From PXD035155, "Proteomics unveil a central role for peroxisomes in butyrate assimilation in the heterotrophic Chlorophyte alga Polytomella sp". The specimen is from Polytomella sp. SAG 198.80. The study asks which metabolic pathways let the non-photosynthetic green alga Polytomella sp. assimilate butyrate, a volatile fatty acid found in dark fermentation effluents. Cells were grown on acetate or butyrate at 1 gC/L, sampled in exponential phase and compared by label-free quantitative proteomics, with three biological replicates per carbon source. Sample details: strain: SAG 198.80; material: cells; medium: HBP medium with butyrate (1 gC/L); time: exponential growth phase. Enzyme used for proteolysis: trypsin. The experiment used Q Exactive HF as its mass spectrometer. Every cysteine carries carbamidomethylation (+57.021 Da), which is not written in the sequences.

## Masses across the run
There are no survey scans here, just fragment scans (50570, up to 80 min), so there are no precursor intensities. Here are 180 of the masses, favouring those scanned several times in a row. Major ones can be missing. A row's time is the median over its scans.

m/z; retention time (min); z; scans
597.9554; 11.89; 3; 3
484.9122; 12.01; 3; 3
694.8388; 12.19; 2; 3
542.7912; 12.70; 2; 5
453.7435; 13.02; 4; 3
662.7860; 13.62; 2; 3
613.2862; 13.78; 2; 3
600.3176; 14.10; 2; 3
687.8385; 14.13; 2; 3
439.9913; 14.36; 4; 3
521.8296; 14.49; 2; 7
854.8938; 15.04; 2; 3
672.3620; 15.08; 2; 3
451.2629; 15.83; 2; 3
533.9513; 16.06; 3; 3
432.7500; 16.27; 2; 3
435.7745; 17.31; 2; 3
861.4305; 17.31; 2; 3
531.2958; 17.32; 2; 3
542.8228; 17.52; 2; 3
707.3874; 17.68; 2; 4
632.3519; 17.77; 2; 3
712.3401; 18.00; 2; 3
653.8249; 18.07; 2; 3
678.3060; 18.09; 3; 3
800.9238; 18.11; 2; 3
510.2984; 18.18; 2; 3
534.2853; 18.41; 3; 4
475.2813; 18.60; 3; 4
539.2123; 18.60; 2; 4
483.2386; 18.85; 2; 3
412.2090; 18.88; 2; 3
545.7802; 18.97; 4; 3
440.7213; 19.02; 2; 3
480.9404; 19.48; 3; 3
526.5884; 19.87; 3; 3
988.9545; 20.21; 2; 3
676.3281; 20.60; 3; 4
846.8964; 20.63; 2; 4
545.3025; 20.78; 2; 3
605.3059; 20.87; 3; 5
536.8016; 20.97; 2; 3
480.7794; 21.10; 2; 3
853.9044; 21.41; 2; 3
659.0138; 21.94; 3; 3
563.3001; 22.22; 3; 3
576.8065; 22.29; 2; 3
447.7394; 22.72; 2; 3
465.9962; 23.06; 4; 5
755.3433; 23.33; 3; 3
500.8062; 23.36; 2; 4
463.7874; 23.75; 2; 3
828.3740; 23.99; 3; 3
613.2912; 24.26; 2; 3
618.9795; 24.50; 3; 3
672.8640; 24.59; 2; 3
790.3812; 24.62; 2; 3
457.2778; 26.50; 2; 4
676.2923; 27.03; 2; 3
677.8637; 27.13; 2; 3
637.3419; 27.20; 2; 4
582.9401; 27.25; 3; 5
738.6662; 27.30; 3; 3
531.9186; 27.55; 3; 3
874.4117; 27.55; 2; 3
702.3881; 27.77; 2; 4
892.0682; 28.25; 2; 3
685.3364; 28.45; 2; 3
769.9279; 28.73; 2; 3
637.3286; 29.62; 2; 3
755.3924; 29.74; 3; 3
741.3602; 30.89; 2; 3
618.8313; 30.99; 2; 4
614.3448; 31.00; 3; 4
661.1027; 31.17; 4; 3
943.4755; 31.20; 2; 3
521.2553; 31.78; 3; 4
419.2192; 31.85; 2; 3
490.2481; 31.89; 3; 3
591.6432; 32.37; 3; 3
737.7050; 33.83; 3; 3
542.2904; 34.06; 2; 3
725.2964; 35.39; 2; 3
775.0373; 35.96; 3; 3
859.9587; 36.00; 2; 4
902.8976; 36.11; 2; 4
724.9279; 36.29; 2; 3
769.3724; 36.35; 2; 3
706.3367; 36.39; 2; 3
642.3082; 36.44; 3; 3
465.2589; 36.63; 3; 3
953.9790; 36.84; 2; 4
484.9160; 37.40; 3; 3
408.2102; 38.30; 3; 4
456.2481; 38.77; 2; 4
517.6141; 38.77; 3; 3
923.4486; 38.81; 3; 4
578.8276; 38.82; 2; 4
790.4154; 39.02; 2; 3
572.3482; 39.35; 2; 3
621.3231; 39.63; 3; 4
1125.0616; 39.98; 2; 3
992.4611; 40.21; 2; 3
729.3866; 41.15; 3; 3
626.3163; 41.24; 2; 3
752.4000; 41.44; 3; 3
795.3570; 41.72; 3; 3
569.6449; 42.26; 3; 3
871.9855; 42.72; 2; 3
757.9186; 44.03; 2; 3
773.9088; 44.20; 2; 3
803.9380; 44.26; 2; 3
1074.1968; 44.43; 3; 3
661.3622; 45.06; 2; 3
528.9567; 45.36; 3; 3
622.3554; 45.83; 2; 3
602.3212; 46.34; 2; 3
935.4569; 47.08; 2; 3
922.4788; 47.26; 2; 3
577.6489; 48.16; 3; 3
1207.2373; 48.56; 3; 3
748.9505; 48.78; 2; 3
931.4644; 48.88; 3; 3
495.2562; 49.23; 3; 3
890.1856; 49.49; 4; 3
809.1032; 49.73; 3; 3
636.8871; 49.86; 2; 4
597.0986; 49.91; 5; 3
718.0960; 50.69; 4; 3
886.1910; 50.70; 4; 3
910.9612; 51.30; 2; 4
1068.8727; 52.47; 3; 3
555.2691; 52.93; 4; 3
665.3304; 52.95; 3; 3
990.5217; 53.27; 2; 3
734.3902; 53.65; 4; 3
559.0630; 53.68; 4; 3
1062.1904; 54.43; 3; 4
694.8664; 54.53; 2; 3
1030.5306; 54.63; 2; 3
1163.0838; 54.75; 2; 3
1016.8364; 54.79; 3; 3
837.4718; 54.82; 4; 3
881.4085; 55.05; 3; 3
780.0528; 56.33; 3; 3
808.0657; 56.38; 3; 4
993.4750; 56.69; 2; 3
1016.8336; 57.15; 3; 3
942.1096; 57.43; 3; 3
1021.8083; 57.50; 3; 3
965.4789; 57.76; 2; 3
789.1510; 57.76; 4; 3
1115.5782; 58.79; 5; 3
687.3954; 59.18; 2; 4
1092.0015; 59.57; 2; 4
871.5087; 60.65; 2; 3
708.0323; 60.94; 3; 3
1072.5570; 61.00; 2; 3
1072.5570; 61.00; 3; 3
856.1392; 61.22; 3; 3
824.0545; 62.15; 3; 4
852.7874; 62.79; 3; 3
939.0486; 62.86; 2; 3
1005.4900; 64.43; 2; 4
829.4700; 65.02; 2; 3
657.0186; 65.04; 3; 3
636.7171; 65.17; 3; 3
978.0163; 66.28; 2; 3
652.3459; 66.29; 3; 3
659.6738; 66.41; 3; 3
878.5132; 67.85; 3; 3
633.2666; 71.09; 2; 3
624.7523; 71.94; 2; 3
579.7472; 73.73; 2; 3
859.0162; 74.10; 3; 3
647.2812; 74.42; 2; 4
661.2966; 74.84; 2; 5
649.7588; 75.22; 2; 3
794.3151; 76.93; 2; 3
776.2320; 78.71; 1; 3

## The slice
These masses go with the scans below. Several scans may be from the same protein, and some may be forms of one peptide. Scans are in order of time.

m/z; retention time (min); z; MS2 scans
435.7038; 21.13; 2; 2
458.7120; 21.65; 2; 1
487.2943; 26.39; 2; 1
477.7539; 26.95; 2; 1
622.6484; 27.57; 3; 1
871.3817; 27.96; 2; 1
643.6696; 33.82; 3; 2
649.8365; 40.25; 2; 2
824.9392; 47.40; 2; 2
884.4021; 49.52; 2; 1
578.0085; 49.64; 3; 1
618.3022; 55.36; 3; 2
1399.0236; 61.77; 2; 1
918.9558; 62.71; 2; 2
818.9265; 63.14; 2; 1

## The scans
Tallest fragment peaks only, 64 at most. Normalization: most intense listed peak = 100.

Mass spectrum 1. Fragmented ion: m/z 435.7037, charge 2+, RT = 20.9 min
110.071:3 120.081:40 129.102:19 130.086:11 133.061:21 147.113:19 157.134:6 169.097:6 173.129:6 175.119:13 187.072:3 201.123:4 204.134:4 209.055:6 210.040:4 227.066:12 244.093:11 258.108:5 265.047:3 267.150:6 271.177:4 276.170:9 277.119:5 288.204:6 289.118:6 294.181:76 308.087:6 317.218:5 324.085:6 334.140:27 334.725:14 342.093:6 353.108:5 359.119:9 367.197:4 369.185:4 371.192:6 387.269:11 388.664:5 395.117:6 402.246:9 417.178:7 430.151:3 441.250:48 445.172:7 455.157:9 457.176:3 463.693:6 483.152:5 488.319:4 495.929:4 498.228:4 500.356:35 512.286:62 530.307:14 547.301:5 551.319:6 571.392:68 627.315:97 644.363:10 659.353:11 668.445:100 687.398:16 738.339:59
Assigned peaks:
immonium F	120.081
y1-H2O	129.102
y1-NH3	130.086
y1	147.113
int DA	187.072
b2-NH3	227.066
b2	244.093
y2-H2O	276.170
y2	294.181
int DAF	334.140
b3-NH3	342.093
b3	359.119
y6-H2O^2+	369.185
y3	441.250
y4	512.286
y5	627.315
y6-NH3	738.339
Hits:
#1 DQDAFFK (prob. 99%)
Looks chimeric with: VTPAIVIR/2 at m/z 434.78, with y1 175.119, b2 201.123, y2 288.204, y3 387.269, y4 500.356, y5 571.392, y6 668.445

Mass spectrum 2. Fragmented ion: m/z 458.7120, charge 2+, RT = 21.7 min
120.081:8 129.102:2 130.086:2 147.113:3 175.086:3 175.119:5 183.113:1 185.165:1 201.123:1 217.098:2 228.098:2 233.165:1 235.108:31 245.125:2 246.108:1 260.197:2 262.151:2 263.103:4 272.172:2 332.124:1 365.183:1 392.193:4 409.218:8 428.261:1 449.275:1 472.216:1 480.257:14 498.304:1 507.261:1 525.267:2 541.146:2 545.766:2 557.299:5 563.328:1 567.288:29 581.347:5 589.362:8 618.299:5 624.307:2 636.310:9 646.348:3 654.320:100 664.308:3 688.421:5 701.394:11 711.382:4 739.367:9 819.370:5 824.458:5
Assigned peaks:
immonium F	120.081
y1	175.119
int SSA-H2O	228.098
a2	235.108
y2-NH3	245.125
int SSA	246.108
y2	262.151
b2	263.103
b3-H2O	332.124
y3-NH3	392.193
y3	409.218
y4	480.257
y5	567.288
y6-H2O	636.310
y6	654.320
Hits:
#1 DFSSAFSR (prob. 98%)

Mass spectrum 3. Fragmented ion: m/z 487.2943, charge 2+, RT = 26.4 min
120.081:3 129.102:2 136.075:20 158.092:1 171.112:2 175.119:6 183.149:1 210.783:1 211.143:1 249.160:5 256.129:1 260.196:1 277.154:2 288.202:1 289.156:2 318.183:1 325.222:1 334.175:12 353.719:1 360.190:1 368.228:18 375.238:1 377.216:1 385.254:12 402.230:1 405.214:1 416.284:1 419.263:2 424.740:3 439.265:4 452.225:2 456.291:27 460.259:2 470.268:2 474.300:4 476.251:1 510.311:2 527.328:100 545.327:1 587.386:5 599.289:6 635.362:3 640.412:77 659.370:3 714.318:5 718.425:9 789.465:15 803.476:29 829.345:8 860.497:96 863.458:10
Assigned peaks:
immonium Y	136.075
y1-NH3	158.092
b2	171.112
y1	175.119
int PI-CO	183.149
int PI	211.143
int YL-CO	249.160
int YL	277.154
y2	288.202
b3	334.175
y3-NH3	368.228
y3	385.254
int GYLA	405.214
y4-NH3	439.265
y4	456.291
y5	527.328
y6	640.412
y7	803.476
y8	860.497
Hits:
#1 LGYLAAPIR (prob. 99%)

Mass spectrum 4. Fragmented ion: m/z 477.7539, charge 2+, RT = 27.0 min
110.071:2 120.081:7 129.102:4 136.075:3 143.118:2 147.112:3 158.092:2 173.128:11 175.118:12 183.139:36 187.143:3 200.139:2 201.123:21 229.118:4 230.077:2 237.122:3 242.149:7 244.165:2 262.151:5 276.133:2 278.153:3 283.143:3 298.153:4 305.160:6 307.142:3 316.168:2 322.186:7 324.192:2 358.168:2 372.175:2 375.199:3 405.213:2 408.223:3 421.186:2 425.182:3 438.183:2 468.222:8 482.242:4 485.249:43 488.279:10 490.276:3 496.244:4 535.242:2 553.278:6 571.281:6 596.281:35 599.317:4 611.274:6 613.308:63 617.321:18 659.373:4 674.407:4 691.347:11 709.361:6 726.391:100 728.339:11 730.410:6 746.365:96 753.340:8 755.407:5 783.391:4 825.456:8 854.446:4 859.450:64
Assigned peaks:
immonium F	120.081
immonium Y	136.075
y1-NH3	158.092
y1	175.118
a2	201.123
b2	229.118
int LQ	242.149
y2-NH3	305.160
y2	322.186
b3-H2O	324.192
int LQY	405.213
y3-NH3	468.222
y3	485.249
y4-NH3	596.281
y4	613.308
y5-NH3	709.361
y5	726.391
y6	825.456
Hits:
#1 EVLQYFR (prob. 99%)

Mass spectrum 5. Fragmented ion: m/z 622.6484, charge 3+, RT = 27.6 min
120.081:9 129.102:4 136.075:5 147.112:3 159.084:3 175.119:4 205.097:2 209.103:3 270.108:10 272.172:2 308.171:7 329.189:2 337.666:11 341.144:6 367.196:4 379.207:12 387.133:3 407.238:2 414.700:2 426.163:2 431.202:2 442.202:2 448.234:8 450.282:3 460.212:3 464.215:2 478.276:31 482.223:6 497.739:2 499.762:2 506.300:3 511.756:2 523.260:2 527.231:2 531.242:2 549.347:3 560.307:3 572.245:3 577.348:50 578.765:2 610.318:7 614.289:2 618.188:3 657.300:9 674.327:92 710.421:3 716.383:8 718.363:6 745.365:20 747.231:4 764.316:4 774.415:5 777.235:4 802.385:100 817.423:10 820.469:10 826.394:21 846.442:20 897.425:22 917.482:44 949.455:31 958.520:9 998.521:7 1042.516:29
Assigned peaks:
immonium F	120.081
y1	175.119
int FG	205.097
b2	209.103
int PGD	270.108
b3	308.171
y5^2+	337.666
int PGDA	341.144
b4	379.207
int PEC	387.133
int HVAV	407.238
y3-NH3	431.202
y3	448.234
a5	450.282
b5	478.276
a6	549.347
b6	577.348
y5-NH3	657.300
y5	674.327
y6	745.365
y7	802.385
b9	846.442
b10	917.482
y8	949.455
Hits:
#1 AHVAVVPGDAFGAPECIR (prob. 99%)

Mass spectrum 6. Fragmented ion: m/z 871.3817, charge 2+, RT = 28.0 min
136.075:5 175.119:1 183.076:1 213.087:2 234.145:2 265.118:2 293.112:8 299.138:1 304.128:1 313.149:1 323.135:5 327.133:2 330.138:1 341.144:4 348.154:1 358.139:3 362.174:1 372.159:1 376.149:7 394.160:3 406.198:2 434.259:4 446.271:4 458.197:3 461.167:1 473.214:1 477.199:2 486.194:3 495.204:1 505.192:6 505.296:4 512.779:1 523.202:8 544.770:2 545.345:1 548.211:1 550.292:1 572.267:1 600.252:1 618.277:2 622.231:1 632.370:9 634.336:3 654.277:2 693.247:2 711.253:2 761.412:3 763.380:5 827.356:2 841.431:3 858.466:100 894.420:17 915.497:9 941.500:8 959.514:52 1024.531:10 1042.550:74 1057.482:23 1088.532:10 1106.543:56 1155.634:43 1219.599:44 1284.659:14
Assigned peaks:
immonium Y	136.075
b2-H2O	183.076
y2	234.145
b4-H2O	341.144
y4	434.259
y5	505.296
y6	634.336
y7	763.380
y8	894.420
y9	1057.482
Hits:
#1 EAGTYYYMEEASISK (prob. 90%)
Looks chimeric with: ETYEIM[+15.9949]TPESVGLTR/2 at m/z 871.42, with y1 175.119, b3 394.160, y4 446.271, b4 523.202, y6 632.370, y7 761.412, y8 858.466, y9 959.514, y10 1106.543

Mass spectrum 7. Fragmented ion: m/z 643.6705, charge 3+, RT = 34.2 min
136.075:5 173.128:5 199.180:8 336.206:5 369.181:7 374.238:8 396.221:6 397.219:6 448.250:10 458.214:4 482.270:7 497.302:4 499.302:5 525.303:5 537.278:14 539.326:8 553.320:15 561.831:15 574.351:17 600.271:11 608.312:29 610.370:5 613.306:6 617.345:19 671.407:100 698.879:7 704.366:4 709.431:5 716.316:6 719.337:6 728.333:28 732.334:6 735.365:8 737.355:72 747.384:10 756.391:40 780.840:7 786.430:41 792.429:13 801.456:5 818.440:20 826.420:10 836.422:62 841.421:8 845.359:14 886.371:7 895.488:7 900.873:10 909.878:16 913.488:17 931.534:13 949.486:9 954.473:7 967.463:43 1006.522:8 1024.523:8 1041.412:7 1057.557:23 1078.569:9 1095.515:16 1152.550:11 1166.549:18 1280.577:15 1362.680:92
Assigned peaks:
y6^2+	369.181
int PVAQ	396.221
int PGGGK	397.219
y4	537.278
y5	608.312
y6-H2O	719.337
y6	737.355
y7	836.422
y8	967.463
y9	1095.515
y10	1166.549
y12	1362.680
Hits:
#1 LGPGGGKPVAQMVEAFQSR (prob. 90%)

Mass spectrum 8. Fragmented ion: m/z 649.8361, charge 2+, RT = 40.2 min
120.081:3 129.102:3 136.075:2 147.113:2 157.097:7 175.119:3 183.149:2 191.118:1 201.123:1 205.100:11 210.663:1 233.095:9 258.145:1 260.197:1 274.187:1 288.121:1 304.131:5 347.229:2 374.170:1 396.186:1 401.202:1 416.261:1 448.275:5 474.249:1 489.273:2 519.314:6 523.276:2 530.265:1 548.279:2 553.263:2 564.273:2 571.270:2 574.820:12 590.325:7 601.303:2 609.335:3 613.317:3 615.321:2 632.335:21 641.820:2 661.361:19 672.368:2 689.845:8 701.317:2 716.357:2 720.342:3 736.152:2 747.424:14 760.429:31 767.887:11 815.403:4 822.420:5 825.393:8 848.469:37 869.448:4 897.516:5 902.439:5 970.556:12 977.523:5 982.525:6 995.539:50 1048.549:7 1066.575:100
Assigned peaks:
immonium F	120.081
y1-H2O	129.102
y1	147.113
int SL	201.123
a2	205.100
b2	233.095
y2	260.197
b3	304.131
y3	347.229
int TDLA	401.202
y4	448.275
y5	519.314
y7	747.424
y8	848.469
y9-H2O	977.523
y9	995.539
y10	1066.575
Hits:
#1 TMAFTDLATSLK (prob. 99%)

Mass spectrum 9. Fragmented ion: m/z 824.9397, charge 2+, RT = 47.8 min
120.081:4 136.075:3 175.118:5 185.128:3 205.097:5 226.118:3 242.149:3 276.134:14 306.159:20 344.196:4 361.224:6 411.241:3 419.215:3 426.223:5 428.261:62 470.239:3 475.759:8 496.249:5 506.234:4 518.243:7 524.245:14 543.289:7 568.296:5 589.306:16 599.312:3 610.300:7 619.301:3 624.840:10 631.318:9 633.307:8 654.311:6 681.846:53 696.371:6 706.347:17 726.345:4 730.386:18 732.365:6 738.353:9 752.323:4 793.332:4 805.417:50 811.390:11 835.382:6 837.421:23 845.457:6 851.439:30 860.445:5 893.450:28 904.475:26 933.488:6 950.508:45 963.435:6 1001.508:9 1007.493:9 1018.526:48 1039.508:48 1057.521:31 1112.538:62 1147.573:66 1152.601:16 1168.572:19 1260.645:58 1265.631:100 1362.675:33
Assigned peaks:
immonium F	120.081
immonium Y	136.075
y1	175.118
b2	185.128
int PGA	226.118
int GAF	276.134
y2	306.159
int PPGAF	470.239
y4	518.243
y5	631.318
y12^2+	681.846
y6	730.386
y13^2+	732.365
y7	893.450
y10	1168.572
y11	1265.631
y12	1362.675
Hits:
#1 LATPPGAFYVLPDMR selected as M+1 (prob. 90%)

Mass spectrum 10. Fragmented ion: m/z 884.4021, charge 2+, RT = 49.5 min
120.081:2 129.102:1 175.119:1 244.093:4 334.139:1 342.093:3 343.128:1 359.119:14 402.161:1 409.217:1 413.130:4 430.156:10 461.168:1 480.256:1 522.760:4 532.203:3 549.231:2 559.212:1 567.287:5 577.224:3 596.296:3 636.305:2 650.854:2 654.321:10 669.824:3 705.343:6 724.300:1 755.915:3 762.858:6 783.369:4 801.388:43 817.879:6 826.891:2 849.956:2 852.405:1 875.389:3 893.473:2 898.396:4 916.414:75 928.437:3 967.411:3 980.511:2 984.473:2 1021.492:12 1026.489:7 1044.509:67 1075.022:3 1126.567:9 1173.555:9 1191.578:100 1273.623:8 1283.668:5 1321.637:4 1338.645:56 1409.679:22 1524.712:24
Relative to scan 2, this peptide measures about 851.38 Da heavier. Shared peaks include that scan's y1, y3, y4, y5 and y6.
Assigned peaks:
immonium F	120.081
y1	175.119
b2	244.093
int DAF	334.139
b3-NH3	342.093
b3	359.119
a4	402.161
y3	409.217
b4-NH3	413.130
b4	430.156
y4	480.256
y9^2+	522.760
b9-NH3^2+	549.231
b5-H2O	559.212
y5	567.287
b5	577.224
y10^2+	596.296
y6-H2O	636.305
y6	654.321
y11^2+	669.824
y12^2+	705.343
b6	724.300
y13^2+	762.858
y7	801.388
y14-H2O^2+	817.879
y14^2+	826.891
precursor-H2O^2+	875.389
y8-H2O	898.396
y8	916.414
b8	967.411
y9	1044.509
y10	1191.578
y11	1338.645
y12	1409.679
y13	1524.712
Hits:
#1 DQDAFFKDFSSAFSR (prob. 99%)

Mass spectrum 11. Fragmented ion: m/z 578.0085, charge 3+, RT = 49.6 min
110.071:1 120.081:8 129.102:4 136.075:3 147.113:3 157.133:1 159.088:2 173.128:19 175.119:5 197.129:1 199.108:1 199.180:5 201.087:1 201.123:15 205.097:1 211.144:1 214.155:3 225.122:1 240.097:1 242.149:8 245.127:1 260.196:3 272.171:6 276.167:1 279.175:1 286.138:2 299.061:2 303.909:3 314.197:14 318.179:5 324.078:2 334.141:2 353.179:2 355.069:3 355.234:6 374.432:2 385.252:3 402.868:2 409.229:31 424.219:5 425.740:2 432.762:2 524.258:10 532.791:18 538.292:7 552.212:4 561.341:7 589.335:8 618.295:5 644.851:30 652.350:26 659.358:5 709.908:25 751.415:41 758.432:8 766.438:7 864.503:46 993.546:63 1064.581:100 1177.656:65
Assigned peaks:
immonium H	110.071
a2	173.128
y1	175.119
int AE	201.087
b2	201.123
int LQ-CO	214.155
int LQ	242.149
y2	272.171
int LLQ	355.234
y3	409.229
y4	524.258
y9^2+	532.791
y10^2+	589.335
y11-NH3^2+	644.851
y5	652.350
y12^2+	709.908
y6	751.415
y7	864.503
y8	993.546
y9	1064.581
y10	1177.656
Hits:
#1 SLLLQLAEIVKDHPR (prob. 99%)

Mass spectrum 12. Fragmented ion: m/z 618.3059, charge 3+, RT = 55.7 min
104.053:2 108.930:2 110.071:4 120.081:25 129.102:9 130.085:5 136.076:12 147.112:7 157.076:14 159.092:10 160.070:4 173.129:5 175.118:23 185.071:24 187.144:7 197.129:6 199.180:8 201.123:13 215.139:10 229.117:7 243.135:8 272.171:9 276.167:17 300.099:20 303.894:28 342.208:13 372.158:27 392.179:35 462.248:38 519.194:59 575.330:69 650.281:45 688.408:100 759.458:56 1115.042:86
Assigned peaks:
immonium M	104.053
immonium W	159.092
y1	175.118
a2	215.139
b2	243.135
y2	276.167
b3-H2O	372.158
y3	462.248
b4-H2O	519.194
y4	575.330
b5	650.281
y5	688.408
y6	759.458
Hits:
#1 ELM[+15.9949]M[+15.9949]LPTDMALLWTR (prob. 98%)

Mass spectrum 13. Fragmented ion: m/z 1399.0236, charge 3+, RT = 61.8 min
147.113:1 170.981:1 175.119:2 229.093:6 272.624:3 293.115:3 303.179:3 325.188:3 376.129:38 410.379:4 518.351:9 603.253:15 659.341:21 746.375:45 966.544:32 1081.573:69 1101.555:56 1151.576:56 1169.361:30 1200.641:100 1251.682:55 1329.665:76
Assigned peaks:
y1	175.119
b2	229.093
int YE	293.115
y2	303.179
int INP	325.188
b3	376.129
b5	603.253
y6	659.341
y7	746.375
y10	1101.555
y11	1200.641
y12	1329.665
Hits:
#1 NNM[+15.9949]INPQFQGDVLKPLNIEQLYDYEVQNLSGGELQR selected as M+2 (prob. 60%)
#2 NNM[+15.9949]INPQFQGDVLKPLN[+0.9840]IEQLYDYEVQNLSGGELQR selected as M+1 (prob. 15%)
The extra dalton could be deamidation or an isotope peak.

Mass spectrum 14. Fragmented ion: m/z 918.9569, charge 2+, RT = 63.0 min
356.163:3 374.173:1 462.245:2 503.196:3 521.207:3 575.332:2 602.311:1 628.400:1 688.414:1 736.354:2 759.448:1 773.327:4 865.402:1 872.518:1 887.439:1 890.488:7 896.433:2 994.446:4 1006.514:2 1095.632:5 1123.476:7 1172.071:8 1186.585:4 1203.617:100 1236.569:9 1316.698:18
Relative to scan 12, this peptide measures about 16.00 Da lighter. The peaks in common include scan 12's y3, y4, y5 and y6.
Assigned peaks:
b3-H2O	356.163
b3	374.173
y3	462.245
b4-H2O	503.196
b4	521.207
y4	575.332
y10^2+	602.311
y5	688.414
y6	759.448
y7	890.488
y10-NH3	1186.585
y10	1203.617
y11	1316.698
Hits:
#1 ELMM[+15.9949]LPTDMALLWTR (prob. 98%)

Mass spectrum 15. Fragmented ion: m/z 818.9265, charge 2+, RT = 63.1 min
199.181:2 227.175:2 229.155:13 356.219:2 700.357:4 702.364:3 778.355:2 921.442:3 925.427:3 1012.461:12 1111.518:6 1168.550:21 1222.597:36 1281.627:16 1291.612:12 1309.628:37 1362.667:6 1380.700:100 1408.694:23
Assigned peaks:
a2	199.181
b2	227.175
y2	229.155
b3	356.219
y7	778.355
y8	925.427
y9	1012.461
y10	1111.518
y11	1168.550
b11	1222.597
y12	1281.627
b12-H2O	1291.612
b12	1309.628
a13	1380.700
b13	1408.694
Hits:
#1 LLELGVSFPEDSVPL with a sodium ion in place of a proton (+21.982 Da) (unlocalised) (prob. 90%)

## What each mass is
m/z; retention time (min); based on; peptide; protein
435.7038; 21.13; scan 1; DQDAFFK; Cytochrome c peroxidase, mitochondrial (A0A7S0V7B4)
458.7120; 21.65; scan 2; DFSSAFSR; Cytochrome c peroxidase, mitochondrial (A0A7S0V7B4)
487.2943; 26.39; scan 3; LGYLAAPIR; Aminotransferase class I/classII large domain-containing protein (A0A7S0UML8)
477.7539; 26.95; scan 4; EVLQYFR; Uncharacterized protein (A0A7S0UMV4)
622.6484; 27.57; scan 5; AHVAVVPGDAFGAPECIR; Aminotransferase class I/classII large domain-containing protein (A0A7S0UML8)
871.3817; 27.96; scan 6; EAGTYYYMEEASISK; Uncharacterized protein (A0A7S0UMV4)
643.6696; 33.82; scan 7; LGPGGGKPVAQMVEAFQSR; Aminotransferase class I/classII large domain-containing protein (A0A7S0UML8)
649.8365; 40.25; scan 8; TMAFTDLATSLK; Aminotransferase class I/classII large domain-containing protein (A0A7S0UML8)
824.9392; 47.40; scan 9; LATPPGAFYVLPDMR selected as M+1; Aminotransferase class I/classII large domain-containing protein (A0A7S0UML8)
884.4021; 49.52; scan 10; DQDAFFKDFSSAFSR; Cytochrome c peroxidase, mitochondrial (A0A7S0V7B4)
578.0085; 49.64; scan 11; SLLLQLAEIVKDHPR; Aminotransferase class I/classII large domain-containing protein (A0A7S0UML8)
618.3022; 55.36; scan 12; ELM[+15.9949]M[+15.9949]LPTDMALLWTR; Cytochrome c peroxidase, mitochondrial (A0A7S0V7B4)
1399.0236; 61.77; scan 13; NNM[+15.9949]INPQFQGDVLKPLNIEQLYDYEVQNLSGGELQR selected as M+2 (uncertain); Uncharacterized protein (A0A7S0UMV4), if the peptide is right
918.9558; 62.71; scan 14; ELMM[+15.9949]LPTDMALLWTR; Cytochrome c peroxidase, mitochondrial (A0A7S0V7B4)
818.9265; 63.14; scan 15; LLELGVSFPEDSVPL with a sodium ion in place of a proton (+21.982 Da) (unlocalised); Cytochrome c peroxidase, mitochondrial (A0A7S0V7B4)

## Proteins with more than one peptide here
- Scans 1, 2, 10, 12, 14 and 15: 5 peptides of Cytochrome c peroxidase, mitochondrial (PPAR00522_LOCUS15961, A0A7S0V7B4, Polytomella parva). These scans cover residues 316-330 and 342-371 of its 371 residues.
- Scans 3, 5, 7, 8, 9 and 11: 6 peptides of Aminotransferase class I/classII large domain-containing protein (PPAR00522_LOCUS736, A0A7S0UML8, Polytomella parva). These scans cover residues 62-73, 230-244, 293-301, 331-349, 365-379 and 408-425 of its 456 residues.
- Scans 4 and 6: 2 peptides of Uncharacterized protein (PPAR00522_LOCUS220, A0A7S0UMV4, Polytomella parva). These scans cover residues 153-159 and 607-621 of its 638 residues. Scan 13 may belong here too.